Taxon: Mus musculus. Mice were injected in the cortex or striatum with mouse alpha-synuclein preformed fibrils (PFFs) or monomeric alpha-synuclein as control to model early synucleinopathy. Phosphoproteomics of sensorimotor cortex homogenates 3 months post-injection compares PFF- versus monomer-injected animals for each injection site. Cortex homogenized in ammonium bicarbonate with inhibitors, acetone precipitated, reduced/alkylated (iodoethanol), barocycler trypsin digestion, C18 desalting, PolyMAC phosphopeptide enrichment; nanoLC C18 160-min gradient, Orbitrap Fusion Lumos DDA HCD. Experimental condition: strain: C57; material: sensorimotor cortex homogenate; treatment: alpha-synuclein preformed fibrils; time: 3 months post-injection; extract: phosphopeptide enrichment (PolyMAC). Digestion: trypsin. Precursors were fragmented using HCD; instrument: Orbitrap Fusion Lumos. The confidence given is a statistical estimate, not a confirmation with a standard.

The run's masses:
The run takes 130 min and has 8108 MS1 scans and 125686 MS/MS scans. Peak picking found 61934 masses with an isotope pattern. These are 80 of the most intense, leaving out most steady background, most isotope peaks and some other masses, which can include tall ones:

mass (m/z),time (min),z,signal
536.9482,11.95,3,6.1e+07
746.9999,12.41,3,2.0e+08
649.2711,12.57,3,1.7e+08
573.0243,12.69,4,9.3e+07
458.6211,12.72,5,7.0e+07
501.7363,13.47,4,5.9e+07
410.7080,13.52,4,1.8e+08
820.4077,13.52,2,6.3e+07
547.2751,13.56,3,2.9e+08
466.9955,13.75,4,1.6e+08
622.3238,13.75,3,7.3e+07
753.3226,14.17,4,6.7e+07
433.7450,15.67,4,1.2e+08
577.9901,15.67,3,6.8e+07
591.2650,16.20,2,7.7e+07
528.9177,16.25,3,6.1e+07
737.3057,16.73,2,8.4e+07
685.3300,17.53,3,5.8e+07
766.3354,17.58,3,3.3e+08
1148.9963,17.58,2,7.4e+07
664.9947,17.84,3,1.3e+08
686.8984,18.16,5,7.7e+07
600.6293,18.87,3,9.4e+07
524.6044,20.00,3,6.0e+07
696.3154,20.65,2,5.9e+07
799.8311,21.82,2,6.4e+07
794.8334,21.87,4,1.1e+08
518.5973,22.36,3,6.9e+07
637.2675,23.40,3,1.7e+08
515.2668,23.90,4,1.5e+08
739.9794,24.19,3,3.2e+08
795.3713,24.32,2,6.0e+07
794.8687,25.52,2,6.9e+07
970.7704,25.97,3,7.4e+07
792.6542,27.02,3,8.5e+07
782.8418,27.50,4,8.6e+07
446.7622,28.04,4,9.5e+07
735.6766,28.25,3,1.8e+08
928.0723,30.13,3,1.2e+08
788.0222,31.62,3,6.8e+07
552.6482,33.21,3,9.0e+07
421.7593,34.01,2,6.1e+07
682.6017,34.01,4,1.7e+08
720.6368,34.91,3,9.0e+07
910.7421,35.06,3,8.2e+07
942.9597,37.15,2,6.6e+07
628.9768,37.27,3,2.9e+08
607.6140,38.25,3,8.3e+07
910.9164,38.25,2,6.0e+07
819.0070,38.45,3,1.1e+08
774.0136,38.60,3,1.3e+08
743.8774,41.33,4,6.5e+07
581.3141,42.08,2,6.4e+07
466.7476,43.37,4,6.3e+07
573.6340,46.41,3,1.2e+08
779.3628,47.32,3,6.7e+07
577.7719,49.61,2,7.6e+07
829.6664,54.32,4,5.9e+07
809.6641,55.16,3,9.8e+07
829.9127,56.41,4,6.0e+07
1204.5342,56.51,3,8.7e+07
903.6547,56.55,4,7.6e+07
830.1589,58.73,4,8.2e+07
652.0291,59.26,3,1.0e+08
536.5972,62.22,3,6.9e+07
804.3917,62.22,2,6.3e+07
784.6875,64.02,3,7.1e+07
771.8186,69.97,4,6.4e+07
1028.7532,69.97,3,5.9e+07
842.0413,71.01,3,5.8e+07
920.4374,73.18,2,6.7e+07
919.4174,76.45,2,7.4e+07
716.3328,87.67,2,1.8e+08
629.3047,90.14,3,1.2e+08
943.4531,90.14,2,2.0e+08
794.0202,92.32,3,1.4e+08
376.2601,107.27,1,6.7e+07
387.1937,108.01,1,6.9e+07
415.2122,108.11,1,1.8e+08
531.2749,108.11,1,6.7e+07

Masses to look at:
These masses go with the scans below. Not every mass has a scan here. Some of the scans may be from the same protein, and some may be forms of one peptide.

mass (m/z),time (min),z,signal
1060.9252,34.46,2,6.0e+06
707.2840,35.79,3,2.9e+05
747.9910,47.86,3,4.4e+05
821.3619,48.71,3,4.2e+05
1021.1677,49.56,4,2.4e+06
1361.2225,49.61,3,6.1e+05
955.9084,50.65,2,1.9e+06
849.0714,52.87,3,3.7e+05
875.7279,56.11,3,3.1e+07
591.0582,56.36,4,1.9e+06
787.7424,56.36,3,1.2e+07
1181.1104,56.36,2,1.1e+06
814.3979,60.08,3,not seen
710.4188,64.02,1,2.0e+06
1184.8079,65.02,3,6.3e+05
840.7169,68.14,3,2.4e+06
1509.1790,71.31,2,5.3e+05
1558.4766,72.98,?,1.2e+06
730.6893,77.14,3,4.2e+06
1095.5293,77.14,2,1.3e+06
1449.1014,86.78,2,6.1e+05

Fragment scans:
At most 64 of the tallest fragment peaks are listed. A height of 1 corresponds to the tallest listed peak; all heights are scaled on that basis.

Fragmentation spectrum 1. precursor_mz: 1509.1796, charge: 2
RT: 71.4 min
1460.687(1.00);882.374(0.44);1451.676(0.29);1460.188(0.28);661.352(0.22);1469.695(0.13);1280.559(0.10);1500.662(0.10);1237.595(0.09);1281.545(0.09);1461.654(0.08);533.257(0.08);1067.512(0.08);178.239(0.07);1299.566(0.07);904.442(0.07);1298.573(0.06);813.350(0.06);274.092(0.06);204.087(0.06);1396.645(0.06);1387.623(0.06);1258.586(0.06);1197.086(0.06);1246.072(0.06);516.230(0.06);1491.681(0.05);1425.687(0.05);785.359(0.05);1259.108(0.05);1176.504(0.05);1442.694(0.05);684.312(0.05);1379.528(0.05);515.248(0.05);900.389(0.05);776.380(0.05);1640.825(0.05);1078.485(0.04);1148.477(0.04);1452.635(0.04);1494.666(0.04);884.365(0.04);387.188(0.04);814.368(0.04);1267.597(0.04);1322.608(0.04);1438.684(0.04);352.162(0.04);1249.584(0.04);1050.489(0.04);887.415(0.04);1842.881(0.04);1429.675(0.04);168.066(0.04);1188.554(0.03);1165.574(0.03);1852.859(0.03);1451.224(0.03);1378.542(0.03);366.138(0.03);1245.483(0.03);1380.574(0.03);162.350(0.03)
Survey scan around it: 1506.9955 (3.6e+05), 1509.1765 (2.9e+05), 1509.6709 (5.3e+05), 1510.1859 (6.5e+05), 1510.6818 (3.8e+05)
Identified fragments: y3-H2O (387.188); y4-H2O (515.248); y4-NH3 (516.230); y4 (533.257); y5 (661.352); b6 (684.312); y6 (776.380); a7 (785.359); b7 (813.350); b8-H2O (882.374); y7-NH3 (887.415); b8 (900.389); y7 (904.442); y8-NH3 (1050.489); y8 (1067.512); b10-H2O (1078.485); y10 (1237.595); b12-H2O (1280.559); b12-NH3 (1281.545); b12 (1298.573); b12 iso1 (1299.566); b24-H3PO4++ (1322.608); y12 (1425.687); precursor-H3PO4++ (1460.188); b14-H3PO4 (1494.666); precursor-NH3++ (1500.662); b18-H3PO4 (1852.859)
Putative peptide: (pyro)-QGFPDRESPVSDLT(ph)STGLYQDKQEEK
P(correct): 0.55
Could also be: (pyro)-QGFPDRES(ph)PVSDLTSTGLYQDKQEEK 0.20; (pyro)-QGFPDRESPVS(ph)DLTSTGLYQDKQEEK 0.10
Localization is not certain.

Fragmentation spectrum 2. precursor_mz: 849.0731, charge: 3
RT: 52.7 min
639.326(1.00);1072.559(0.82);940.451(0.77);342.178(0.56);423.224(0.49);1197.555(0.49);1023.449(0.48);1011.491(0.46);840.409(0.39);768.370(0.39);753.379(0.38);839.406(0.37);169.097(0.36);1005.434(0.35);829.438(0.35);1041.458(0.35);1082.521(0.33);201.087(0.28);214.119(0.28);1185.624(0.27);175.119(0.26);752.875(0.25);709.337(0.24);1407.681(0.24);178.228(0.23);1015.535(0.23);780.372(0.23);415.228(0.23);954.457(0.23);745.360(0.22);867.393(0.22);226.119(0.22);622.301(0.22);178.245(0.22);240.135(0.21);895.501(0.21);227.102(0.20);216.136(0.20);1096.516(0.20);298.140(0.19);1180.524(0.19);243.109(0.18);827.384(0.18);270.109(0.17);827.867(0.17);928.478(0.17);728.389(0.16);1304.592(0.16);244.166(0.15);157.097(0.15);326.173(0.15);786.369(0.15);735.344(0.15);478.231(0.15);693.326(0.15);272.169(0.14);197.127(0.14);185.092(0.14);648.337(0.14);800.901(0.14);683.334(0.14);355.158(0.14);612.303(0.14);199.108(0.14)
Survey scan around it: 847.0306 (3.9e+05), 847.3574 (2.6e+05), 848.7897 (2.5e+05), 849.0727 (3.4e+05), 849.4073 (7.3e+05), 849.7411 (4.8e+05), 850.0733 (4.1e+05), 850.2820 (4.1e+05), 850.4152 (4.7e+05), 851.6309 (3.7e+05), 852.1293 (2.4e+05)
Identified fragments: y1 (175.119); AAA internal (214.119); AEP internal (298.140); PID internal (326.173); b4-H2O (355.158); PPID internal (423.224); y5-NH3 (622.301); y5 (639.326); b7 (709.337); y14++ (752.875); y14++ iso1 (753.379); y6 (768.370); b8 (780.372); y7 (839.406); y7 iso1 (840.409); b9 (867.393); y8 (940.451); y9 (1011.491); b11-H2O (1023.449); b11 (1041.458); y10 (1082.521); y11-NH3 (1180.524); y11 (1197.555); y13 (1407.681)
Putative peptide: ETAAAHQASSSPPIDAATAEPYGFR
P(correct): 0.99

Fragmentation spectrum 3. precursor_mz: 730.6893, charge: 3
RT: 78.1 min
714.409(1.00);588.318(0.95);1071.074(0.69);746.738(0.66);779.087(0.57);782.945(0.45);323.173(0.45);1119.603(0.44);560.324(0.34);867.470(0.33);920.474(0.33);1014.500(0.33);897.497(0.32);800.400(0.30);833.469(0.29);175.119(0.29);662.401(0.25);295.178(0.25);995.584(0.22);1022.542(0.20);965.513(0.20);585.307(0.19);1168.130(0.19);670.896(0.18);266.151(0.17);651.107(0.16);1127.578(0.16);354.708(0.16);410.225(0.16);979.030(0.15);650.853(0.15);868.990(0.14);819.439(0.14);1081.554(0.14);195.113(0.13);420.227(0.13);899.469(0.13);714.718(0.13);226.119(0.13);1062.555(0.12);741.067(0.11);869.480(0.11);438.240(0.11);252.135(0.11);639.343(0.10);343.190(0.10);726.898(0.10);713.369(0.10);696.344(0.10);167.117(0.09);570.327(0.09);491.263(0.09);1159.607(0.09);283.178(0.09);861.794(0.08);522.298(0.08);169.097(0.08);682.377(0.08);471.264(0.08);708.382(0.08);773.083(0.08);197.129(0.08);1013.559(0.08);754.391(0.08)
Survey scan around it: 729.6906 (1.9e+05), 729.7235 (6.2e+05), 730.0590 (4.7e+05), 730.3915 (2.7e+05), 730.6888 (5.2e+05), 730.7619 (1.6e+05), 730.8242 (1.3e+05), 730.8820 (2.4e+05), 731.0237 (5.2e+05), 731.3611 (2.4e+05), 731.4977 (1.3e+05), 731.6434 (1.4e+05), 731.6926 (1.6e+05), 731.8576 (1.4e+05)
Identified fragments: y4-H2O (420.227); y4 (438.240); b5 (471.264); b6 (570.327); y5 (585.307); b7-H3PO4 (639.343); y6-NH3 (696.344); y6 (713.369); b15-H3PO4++ (754.391); y7 (800.400); y8 (899.469); b10-H3PO4 (965.513); y9 (1014.500); y10 (1127.578)
Putative peptide: KLGGDVS(ph)PTQIDVSQFGSFK
P(correct): 0.95

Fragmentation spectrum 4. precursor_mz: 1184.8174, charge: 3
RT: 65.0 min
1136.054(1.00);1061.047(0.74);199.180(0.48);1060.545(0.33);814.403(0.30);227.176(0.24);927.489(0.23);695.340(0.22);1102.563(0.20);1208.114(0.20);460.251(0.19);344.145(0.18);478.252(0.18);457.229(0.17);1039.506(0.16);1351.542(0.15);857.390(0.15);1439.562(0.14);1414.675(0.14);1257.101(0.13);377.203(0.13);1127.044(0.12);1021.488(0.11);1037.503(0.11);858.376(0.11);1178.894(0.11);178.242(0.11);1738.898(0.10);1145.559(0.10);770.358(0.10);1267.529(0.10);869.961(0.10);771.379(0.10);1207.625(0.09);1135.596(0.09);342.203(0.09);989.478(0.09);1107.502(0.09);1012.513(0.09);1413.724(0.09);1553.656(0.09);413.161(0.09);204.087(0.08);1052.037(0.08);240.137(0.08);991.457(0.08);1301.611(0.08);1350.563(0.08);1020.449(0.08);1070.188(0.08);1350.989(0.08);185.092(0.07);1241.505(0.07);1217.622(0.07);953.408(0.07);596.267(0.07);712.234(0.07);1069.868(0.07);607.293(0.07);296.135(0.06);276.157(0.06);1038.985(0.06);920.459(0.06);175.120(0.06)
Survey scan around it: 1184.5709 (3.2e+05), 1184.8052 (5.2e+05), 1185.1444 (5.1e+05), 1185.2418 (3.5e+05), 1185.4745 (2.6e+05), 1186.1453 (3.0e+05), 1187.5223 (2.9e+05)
Identified fragments: a2 (199.180); b2 (227.176); y2 (276.157); b3 (342.203); LDD internal (344.145); y3 (377.203); b4 (457.229); y4 (478.252); y5 (607.293); y6 (770.358); b7 (771.379); y7 (857.390); y8 (1020.449); y10 (1267.529); y12 (1439.562)
Putative peptide: LLDDISNGYDDTEDGGHT(ph)LGDC(cam)SYSYETTEK isolated at M+2
P(correct): 0.35
Could also be: LLDDISNGY(ph)DDTEDGGHTLGDC(cam)SYSYETTEK isolated at M+2 0.30; LLDDISNGYDDT(ph)EDGGHTLGDC(cam)SYSYETTEK isolated at M+2 0.15; LLDDIS(ph)NGYDDTEDGGHTLGDC(cam)SYSYETTEK isolated at M+2 0.15
Localization is not certain.

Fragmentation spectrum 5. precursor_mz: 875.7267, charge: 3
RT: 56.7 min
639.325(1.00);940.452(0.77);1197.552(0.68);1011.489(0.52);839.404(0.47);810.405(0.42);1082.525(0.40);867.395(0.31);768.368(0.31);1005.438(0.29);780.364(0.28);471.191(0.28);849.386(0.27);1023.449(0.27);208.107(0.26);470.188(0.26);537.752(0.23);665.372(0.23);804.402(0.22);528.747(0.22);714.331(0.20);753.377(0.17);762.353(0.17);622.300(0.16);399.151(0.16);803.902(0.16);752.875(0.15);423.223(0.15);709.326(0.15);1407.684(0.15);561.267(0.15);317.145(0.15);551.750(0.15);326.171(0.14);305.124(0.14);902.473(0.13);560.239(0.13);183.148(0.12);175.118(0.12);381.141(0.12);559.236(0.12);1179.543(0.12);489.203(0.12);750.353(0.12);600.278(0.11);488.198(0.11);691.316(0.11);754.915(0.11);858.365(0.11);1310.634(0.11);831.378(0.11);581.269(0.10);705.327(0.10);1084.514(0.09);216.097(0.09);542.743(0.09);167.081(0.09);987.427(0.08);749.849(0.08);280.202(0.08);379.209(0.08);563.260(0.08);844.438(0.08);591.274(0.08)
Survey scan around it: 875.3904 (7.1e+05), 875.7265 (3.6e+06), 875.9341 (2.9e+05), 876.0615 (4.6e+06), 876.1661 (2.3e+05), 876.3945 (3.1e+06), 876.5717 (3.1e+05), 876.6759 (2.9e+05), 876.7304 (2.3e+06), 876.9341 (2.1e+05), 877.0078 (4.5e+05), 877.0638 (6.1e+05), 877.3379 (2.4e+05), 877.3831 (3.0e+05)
Compared with scan 2, the neutral mass is about 79.96 Da heavier. Recurring here: scan 2's y6, y7, y8, y9, y10, y11, y13 and y14++.
Identified fragments: y1 (175.118); PID internal (326.171); y3 (379.209); PPID internal (423.223); b6-H2O (563.260); b6 (581.269); y5-NH3 (622.300); y5 (639.325); b7-H2O (691.316); b7 (709.326); y6-H2O (750.353); y14++ (752.875); y14++ iso1 (753.377); b8-H2O (762.353); y6 (768.368); b8 (780.364); y7 (839.404); b9-H2O (849.386); b9 (867.395); y8 (940.452); y9 (1011.489); b11-H3PO4 (1023.449); y10 (1082.525); y11-H2O (1179.543); y11 (1197.552); y12 (1310.634); y13 (1407.684)
Putative peptide: ETAAAHQASSS(ph)PPIDAATAEPYGFR
P(correct): 0.75
Could also be: ETAAAHQASS(ph)SPPIDAATAEPYGFR 0.25
Localization is not certain.

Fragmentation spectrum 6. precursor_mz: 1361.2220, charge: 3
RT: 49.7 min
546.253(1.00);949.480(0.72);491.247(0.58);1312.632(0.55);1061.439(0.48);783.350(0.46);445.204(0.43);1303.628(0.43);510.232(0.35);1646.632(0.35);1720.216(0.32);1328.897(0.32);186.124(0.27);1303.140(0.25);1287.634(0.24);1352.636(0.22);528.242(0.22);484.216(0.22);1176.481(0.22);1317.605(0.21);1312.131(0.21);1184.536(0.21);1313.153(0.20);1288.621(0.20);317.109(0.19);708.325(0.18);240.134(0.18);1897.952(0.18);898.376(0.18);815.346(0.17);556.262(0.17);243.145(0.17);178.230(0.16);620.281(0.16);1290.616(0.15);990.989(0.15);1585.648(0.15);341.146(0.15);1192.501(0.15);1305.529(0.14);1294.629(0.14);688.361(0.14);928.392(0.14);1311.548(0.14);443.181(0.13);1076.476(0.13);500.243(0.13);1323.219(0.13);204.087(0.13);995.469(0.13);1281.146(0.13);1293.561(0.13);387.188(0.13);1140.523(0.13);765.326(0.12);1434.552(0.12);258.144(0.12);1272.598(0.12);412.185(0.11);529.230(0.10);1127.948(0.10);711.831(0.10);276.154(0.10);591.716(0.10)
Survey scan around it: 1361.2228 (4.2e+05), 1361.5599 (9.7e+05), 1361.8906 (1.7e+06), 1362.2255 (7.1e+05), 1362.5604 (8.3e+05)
Identified fragments: GGK internal (243.145); y2-H2O (258.144); y2 (276.154); b4 (317.109); PEN internal (341.146); y3-NH3 (387.188); PENA internal (412.185); b5 (445.204); y4 (491.247); b6-H2O (528.242); b6-NH3 (529.230); b6 (546.253); y5 (620.281); y6 (783.350); b9 (815.346); y7 (898.376); y8 (1061.439); b11 (1076.476); y20-H3PO4++ (1127.948); y9 (1176.481); y10 (1305.529); y11 (1434.552); y13 (1646.632)
Putative peptide: DSGGKTPGDFNYAYQKPENAAGS(ph)PDEEDYDYESQEK
P(correct): 0.90

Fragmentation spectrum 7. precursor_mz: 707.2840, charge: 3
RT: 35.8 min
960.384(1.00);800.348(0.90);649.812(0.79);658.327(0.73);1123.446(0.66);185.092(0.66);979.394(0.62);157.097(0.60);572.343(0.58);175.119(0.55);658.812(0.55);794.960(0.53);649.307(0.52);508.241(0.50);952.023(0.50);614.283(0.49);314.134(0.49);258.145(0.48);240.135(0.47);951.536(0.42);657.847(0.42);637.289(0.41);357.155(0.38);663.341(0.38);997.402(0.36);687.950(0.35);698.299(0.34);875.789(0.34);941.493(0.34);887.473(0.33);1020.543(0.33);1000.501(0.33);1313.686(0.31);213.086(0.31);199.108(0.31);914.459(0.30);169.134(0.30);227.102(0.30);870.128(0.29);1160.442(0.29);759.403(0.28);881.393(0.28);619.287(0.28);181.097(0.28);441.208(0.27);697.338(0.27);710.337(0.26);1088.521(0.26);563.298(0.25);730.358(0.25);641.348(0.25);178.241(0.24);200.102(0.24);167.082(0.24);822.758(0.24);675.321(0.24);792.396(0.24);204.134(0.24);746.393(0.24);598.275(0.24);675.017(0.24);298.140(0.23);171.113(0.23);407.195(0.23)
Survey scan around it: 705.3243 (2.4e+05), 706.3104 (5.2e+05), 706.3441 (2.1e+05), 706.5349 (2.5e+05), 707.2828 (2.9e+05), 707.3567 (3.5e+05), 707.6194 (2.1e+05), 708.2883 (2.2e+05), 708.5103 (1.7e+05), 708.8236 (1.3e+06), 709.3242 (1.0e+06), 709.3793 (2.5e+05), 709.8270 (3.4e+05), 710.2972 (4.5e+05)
Identified fragments: b2-H2O (185.092); y2-H2O (258.145); y3 (407.195); y4 (508.241); y5-H2O (619.287); y5 (637.289); b6 (658.327); y6 (800.348); y7 (960.384); b9-H2O (979.394); b9 (997.402); y8 (1123.446); b10 (1160.442)
Putative peptide: TTRSPDT(ph)SAYC(cam)YETMEK
P(correct): 0.55
Could also be: TTRS(ph)PDTSAYC(cam)YETMEK 0.15; T(ph)TRSPDTSAYC(cam)YETMEK 0.10; TTRSPDTS(ph)AYC(cam)YETMEK 0.05
Localization is not certain.

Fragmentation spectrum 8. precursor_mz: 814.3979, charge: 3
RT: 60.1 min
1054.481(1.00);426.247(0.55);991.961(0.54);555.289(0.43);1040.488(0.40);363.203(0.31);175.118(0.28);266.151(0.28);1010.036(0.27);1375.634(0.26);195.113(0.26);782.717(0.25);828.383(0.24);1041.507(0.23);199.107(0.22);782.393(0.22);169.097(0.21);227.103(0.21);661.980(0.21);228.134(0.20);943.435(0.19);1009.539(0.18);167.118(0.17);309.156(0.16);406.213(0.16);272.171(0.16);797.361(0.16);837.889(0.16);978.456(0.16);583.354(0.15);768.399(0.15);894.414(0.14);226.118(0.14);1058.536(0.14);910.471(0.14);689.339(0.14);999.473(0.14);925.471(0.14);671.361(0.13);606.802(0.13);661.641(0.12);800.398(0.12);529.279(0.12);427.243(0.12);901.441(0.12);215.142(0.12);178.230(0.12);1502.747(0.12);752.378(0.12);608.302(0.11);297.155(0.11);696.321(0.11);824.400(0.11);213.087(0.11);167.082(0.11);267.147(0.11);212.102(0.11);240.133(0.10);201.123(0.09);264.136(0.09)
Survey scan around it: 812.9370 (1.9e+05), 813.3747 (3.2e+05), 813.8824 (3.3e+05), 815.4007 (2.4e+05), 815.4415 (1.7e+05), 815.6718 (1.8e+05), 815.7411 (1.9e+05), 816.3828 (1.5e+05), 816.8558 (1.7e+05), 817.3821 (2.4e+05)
Identified fragments: y1 (175.118); b2 (228.134); y2 (272.171); b3-H3PO4 (297.155); y5 (583.354); y12++ (689.339); y8 (978.456); y19-H3PO4++ (1058.536)
Putative peptide: VQS(ph)LEGEKLSPKSDIS(ph)PLTPR
P(correct): 0.35
Could also be: VQSLEGEKLS(ph)PKSDIS(ph)PLTPR 0.25; VQSLEGEKLSPKS(ph)DIS(ph)PLTPR 0.15; VQS(ph)LEGEKLS(ph)PKSDISPLTPR 0.10
Localization is not certain.

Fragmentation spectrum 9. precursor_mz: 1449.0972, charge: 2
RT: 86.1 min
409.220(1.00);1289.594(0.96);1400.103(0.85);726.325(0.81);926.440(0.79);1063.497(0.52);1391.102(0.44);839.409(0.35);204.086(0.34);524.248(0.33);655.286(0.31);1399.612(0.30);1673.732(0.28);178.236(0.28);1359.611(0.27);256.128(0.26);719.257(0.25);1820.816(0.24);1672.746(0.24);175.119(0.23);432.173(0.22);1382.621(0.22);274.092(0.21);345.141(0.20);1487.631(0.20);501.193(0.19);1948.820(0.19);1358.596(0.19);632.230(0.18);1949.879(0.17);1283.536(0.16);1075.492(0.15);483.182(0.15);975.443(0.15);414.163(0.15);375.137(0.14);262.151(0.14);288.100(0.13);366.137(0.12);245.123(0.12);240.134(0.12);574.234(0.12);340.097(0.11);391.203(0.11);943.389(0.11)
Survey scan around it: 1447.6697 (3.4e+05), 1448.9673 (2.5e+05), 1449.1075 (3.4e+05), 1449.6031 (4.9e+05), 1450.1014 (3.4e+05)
Identified fragments: y1 (175.119); y2-NH3 (245.123); y2 (262.151); b3 (345.141); y3 (409.220); b4-H2O (414.163); b4 (432.173); b5-H2O (501.193); y4 (524.248); b6-H2O (632.230); y5 (655.286); y6 (726.325); y7 (839.409); y8 (926.440); y9 (1063.497); y11 (1289.594); precursor-H3PO4++ (1399.612); precursor-H3PO4++ iso1 (1400.103); y15-H3PO4 (1672.746)
Putative peptide: SEQSSMSIEFGQES(ph)PEHSLAMDFSR isolated at M+1
P(correct): 0.99

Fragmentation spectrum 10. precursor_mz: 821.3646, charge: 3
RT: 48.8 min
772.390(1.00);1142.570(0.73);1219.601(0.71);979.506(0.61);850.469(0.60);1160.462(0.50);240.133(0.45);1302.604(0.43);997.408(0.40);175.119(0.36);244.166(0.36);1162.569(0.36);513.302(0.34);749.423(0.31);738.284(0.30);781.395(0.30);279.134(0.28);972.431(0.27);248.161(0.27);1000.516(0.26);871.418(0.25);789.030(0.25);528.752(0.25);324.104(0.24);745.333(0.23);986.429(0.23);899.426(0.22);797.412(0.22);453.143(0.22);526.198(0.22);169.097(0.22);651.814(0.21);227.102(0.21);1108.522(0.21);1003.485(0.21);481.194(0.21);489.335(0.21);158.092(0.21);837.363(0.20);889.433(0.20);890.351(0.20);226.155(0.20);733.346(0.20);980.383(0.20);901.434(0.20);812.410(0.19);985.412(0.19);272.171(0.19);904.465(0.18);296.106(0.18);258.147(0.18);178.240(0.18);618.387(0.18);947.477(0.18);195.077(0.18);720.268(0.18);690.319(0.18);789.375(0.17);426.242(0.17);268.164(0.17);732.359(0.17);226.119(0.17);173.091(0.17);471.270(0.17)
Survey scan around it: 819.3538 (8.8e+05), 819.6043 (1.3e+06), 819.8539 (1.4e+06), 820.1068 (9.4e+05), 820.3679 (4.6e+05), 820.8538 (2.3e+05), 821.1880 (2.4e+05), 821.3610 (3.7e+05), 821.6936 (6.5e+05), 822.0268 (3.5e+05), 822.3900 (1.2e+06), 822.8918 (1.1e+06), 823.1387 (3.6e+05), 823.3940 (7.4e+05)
Identified fragments: y2 (248.161); C(cam)YE internal (453.143); y4 (489.335); b4 (526.198); y5 (618.387); y10++ (651.814); b6-H2O (720.268); y11++ (733.346); b6 (738.284); y6 (749.423); y7 (850.469); b9-H3PO4 (899.426); y8 (979.506); b9-NH3 (980.383); b9 (997.408); y9 (1142.570); b10 (1160.462); y10 (1302.604)
Putative peptide: TTRS(ph)PDTSAYC(cam)YETMEKITK
P(correct): 0.60
Could also be: T(ph)TRSPDTSAYC(cam)YETMEKITK 0.20; TT(ph)RSPDTSAYC(cam)YETMEKITK 0.15
Localization is not certain.

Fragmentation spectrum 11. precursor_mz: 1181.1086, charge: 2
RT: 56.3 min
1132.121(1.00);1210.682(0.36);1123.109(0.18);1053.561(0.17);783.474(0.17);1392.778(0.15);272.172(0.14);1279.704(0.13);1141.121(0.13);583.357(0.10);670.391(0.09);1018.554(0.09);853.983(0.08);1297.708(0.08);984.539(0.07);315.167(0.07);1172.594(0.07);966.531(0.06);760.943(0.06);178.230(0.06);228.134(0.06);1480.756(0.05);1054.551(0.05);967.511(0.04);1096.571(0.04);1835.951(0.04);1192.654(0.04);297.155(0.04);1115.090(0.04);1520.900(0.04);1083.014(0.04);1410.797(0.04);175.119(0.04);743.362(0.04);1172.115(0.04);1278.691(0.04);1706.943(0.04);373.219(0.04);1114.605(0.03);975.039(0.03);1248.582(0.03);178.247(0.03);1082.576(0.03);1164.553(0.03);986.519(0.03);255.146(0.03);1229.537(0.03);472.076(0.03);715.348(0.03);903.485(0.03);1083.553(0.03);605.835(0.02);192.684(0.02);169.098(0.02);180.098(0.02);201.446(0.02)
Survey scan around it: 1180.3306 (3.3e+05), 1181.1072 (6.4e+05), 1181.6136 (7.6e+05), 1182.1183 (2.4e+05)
Identified fragments: y1 (175.119); b2 (228.134); y2-NH3 (255.146); y2 (272.172); b3-H2O (297.155); b3 (315.167); y3 (373.219); y5 (583.357); y11++ (605.835); y6 (670.391); b7 (743.362); y14-H3PO4++ (760.943); y7 (783.474); y16-H3PO4++ (853.983); b9-H2O (966.531); b9-NH3 (967.511); y18-H3PO4++ (975.039); b9 (984.539); y19-H3PO4++ (1018.554); b10-H3PO4 (1053.561); y20-H3PO4++ (1082.576); precursor-H3PO4++ (1132.121); precursor-H2O++ (1172.115); precursor-NH3++ (1172.594); y11-H2O (1192.654); y11 (1210.682); b11 (1248.582); b12-H3PO4 (1278.691); y12-H3PO4 (1279.704); y13-H3PO4 (1392.778); b14-H3PO4 (1480.756); y14-H3PO4 (1520.900); y16-H3PO4 (1706.943)
Putative peptide: VQSLEGEKLS(ph)PKSDISPLTPR
P(correct): 0.98

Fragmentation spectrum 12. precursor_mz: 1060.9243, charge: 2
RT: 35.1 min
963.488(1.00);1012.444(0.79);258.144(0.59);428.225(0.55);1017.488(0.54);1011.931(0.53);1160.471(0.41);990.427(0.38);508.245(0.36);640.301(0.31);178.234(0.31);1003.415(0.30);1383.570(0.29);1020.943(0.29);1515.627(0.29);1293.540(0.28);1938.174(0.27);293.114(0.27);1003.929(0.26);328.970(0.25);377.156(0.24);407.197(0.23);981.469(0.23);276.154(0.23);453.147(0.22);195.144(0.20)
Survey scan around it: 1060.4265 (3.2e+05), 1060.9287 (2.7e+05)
Identified fragments: y2-H2O (258.144); y2 (276.154); y3 (407.197); b4-H3PO4 (428.225); C(cam)YE internal (453.147); y4 (508.245); b6-H3PO4 (640.301); b10 (1160.471)
Putative peptide: TTRS(ph)PDTSAYC(cam)YETMEK isolated at M+1
P(correct): 0.85

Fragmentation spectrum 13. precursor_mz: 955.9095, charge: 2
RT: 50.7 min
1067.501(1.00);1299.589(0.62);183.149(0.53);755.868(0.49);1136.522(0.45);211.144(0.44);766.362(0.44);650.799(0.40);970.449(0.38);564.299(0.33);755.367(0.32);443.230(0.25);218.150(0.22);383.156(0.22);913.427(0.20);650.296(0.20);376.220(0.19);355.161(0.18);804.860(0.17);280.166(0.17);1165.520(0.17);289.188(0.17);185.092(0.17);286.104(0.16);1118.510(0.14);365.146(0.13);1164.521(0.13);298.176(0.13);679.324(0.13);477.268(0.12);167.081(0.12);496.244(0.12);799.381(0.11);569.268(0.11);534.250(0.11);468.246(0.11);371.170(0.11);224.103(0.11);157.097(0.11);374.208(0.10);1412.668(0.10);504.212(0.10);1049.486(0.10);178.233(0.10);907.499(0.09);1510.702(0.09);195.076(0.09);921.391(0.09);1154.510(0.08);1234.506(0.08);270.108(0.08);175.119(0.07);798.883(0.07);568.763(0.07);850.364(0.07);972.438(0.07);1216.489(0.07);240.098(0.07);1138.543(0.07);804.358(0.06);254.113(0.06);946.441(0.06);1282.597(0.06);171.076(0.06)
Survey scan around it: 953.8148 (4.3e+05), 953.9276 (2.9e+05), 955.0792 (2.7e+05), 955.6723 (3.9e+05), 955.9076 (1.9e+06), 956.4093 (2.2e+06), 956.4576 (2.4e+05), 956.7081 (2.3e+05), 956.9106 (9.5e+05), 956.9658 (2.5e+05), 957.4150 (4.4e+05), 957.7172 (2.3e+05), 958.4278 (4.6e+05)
Identified fragments: SP-CO internal (157.097); SP-H2O internal (167.081); PL-CO internal (183.149); SP internal (185.092); PL internal (211.144); y2 (218.150); SPL-H2O internal (280.166); b3-H2O (286.104); y3 (289.188); SPL internal (298.176); PLY internal (374.208); y4 (376.220); b4-H2O (383.156); y5 (477.268); b5-H2O (496.244); PGFSD internal (504.212); y11++ (534.250); y6 (564.299); y12-H3PO4++ (568.763); y13-H3PO4++ (650.296); y7 (679.324); y15-H3PO4++ (755.367); y15-H3PO4++ iso1 (755.868); y8 (766.362); y16-H3PO4++ (798.883); y16-H3PO4++ iso1 (799.381); y15++ (804.358); y9 (913.427); y10 (970.449); y11-H2O (1049.486); y11 (1067.501); y12-H3PO4 (1136.522); y12-H2O (1216.489); y12 (1234.506); y13-H3PO4 (1299.589); y14-H3PO4 (1412.668)
Putative peptide: ESSPLYS(ph)PGFSDSTSAAK
P(correct): 0.99

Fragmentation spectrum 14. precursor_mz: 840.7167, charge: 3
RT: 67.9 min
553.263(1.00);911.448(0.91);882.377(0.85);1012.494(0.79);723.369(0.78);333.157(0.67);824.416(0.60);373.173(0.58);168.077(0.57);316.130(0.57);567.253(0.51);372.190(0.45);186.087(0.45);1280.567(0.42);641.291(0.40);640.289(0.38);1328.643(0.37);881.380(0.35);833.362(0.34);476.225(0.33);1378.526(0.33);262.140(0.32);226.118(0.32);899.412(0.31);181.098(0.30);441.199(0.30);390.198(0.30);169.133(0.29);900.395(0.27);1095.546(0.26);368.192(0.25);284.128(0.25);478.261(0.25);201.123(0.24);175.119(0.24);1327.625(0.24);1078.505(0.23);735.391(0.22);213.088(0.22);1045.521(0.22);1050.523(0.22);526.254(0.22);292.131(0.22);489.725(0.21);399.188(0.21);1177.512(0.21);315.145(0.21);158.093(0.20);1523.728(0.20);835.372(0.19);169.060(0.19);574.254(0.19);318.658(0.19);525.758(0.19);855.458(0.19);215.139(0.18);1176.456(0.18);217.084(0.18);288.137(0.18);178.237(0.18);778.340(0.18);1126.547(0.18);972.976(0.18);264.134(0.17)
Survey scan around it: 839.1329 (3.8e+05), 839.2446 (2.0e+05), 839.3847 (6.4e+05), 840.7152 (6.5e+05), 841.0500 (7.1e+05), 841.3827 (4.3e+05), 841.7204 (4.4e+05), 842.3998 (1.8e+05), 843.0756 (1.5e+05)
Identified fragments: a2 (158.093); b2-H2O (168.077); b2-NH3 (169.060); b2 (186.087); PD internal (213.088); LT internal (215.139); y2 (262.140); YQ-CO internal (264.134); YQ internal (292.131); b3-H2O (315.145); b3-NH3 (316.130); b3 (333.157); y3-H2O (372.190); y3-NH3 (373.173); y3 (390.198); PVSD internal (399.188); y4 (553.263); y6 (723.369); y7 (824.416); b8-H3PO4 (899.412); y8 (911.448); y9 (1012.494); y12 (1327.625); b12-NH3 (1378.526)
Putative peptide: QGFPDRES(ph)PVSDLTSTGLYQDK
P(correct): 0.95
Could also be: QGFPDRESPVS(ph)DLTSTGLYQDK 0.05
Localization is not certain.

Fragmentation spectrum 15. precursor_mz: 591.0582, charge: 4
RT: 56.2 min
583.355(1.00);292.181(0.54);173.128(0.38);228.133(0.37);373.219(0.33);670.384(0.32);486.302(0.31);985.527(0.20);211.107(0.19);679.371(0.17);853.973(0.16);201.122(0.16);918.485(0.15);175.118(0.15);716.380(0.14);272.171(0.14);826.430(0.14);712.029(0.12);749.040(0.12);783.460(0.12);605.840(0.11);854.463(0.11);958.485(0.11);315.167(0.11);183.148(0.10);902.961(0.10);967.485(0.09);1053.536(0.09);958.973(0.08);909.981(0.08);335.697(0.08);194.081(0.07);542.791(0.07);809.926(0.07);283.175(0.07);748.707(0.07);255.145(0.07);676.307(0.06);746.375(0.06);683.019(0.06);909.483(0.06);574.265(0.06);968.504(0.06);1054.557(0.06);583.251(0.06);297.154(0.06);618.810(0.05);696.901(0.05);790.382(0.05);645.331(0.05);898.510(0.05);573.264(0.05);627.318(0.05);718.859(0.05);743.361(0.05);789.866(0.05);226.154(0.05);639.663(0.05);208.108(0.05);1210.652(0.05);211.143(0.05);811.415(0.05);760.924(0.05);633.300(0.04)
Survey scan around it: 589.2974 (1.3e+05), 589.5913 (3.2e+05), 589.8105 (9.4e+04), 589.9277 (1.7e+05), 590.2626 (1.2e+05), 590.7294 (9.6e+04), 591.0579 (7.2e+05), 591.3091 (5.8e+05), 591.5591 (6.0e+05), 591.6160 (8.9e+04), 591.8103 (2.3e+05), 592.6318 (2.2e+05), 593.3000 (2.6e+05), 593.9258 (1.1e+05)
Same neutral mass as scan 11, in a different charge state and at about the same time. Shared peaks include that scan's b3, b7, y1, y2, y3, y5, y6 and y11++.
Identified fragments: SL-CO internal (173.128); y1 (175.118); PL-CO internal (183.148); SL internal (201.122); b2-NH3 (211.107); PL internal (211.143); PK internal (226.154); b2 (228.133); y2-NH3 (255.145); y2 (272.171); y5-H2O++ (283.175); y5++ (292.181); b3-H2O (297.154); b3 (315.167); y6++ (335.697); y3 (373.219); y4 (486.302); y5 (583.355); y11++ (605.840); y17+++ (645.331); y6 (670.384); y18+++ (683.019); y13-H3PO4++ (696.901); y19+++ (712.029); b7 (743.361); b14++ (789.866); y14++ (809.926); y16-H3PO4++ (853.973); y16++ (902.961); y17-H3PO4++ (918.485); y17-H2O++ (958.485); y17-NH3++ (958.973); y17++ (967.485); y9-NH3 (968.504); y9 (985.527)
Putative peptide: VQSLEGEKLS(ph)PKSDISPLTPR
P(correct): 0.99

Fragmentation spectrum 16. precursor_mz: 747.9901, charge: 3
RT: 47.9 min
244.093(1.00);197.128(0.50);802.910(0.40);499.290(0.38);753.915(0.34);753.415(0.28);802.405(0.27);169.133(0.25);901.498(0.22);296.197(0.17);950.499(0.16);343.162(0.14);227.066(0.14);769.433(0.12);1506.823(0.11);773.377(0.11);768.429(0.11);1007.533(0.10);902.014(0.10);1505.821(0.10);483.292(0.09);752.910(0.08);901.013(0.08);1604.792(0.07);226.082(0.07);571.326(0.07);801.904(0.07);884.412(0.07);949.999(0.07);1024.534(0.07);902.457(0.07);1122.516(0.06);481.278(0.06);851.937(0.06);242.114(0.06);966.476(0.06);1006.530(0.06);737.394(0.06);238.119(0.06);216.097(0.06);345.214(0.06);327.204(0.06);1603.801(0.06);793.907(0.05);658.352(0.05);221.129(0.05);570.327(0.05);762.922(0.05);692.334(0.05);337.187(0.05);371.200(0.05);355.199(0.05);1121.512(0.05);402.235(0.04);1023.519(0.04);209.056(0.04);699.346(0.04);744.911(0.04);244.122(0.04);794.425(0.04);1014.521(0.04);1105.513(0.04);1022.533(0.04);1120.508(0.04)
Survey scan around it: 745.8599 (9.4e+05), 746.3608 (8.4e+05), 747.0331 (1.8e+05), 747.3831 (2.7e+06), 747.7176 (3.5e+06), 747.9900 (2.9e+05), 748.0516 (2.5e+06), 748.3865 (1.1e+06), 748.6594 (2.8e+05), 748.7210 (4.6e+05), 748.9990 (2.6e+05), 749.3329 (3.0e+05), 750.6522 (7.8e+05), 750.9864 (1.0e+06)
Identified fragments: b3-H2O (238.119); y3 (371.200); y5 (571.326); y6 (658.352); y7 (773.377); y8-NH3 (884.412); y9 (1014.521)
Putative peptide: GPTEVDYS(ph)PSDIQDSSLSHK
P(correct): 0.50
Could also be: GPTEVDYSPS(ph)DIQDSSLSHK 0.15; GPTEVDY(ph)SPSDIQDSSLSHK 0.10; GPT(ph)EVDYSPSDIQDSSLSHK 0.05
Localization is not certain.

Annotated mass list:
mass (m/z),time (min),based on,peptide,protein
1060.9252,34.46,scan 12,TTRS(ph)PDTSAYC(cam)YETMEK isolated at M+1,Map1b
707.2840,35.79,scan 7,TTRSPDT(ph)SAYC(cam)YETMEK (site uncertain),Map1b
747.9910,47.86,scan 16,GPTEVDYS(ph)PSDIQDSSLSHK (uncertain),"Map1b, if the peptide is right"
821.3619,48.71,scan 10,TTRS(ph)PDTSAYC(cam)YETMEKITK (site uncertain),Map1b
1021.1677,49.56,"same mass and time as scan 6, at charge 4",DSGGKTPGDFNYAYQKPENAAGS(ph)PDEEDYDYESQEK,Map1b
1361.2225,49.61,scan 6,DSGGKTPGDFNYAYQKPENAAGS(ph)PDEEDYDYESQEK,Map1b
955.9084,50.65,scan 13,ESSPLYS(ph)PGFSDSTSAAK,Map1b
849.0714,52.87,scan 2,ETAAAHQASSSPPIDAATAEPYGFR,Map1b
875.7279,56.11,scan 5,ETAAAHQASSS(ph)PPIDAATAEPYGFR (site uncertain),Map1b
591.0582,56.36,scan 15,VQSLEGEKLS(ph)PKSDISPLTPR,Map1b
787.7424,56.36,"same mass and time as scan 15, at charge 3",VQSLEGEKLS(ph)PKSDISPLTPR,Map1b
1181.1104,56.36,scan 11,VQSLEGEKLS(ph)PKSDISPLTPR,Map1b
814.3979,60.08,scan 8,VQS(ph)LEGEKLSPKSDIS(ph)PLTPR (only a guess),"Map1b, if the peptide is right"
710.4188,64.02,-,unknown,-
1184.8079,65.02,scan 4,LLDDISNGYDDTEDGGHT(ph)LGDC(cam)SYSYETTEK isolated at M+2 (site uncertain),Map1b
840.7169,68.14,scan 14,QGFPDRES(ph)PVSDLTSTGLYQDK (site uncertain),Map1b
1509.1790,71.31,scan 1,(pyro)-QGFPDRESPVSDLT(ph)STGLYQDKQEEK (site uncertain),Map1b
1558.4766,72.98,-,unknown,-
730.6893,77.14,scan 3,KLGGDVS(ph)PTQIDVSQFGSFK,Map1b
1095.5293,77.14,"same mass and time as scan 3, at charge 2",KLGGDVS(ph)PTQIDVSQFGSFK,Map1b
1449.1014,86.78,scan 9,SEQSSMSIEFGQES(ph)PEHSLAMDFSR isolated at M+1,Map1b

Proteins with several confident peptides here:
- Scans 1, 2, 3, 4, 5, 6, 7, 9, 10, 11, 12, 13, 14 and 15: 11 peptides of Microtubule-associated protein 1B (Map1b, P14873). These scans cover residues 1431-1456, 1491-1510, 1636-1660, 1766-1829, 1855-1890, 1979-2009 and 2027-2046 of its 2464 residues. Scans 8 and 16 may belong here too.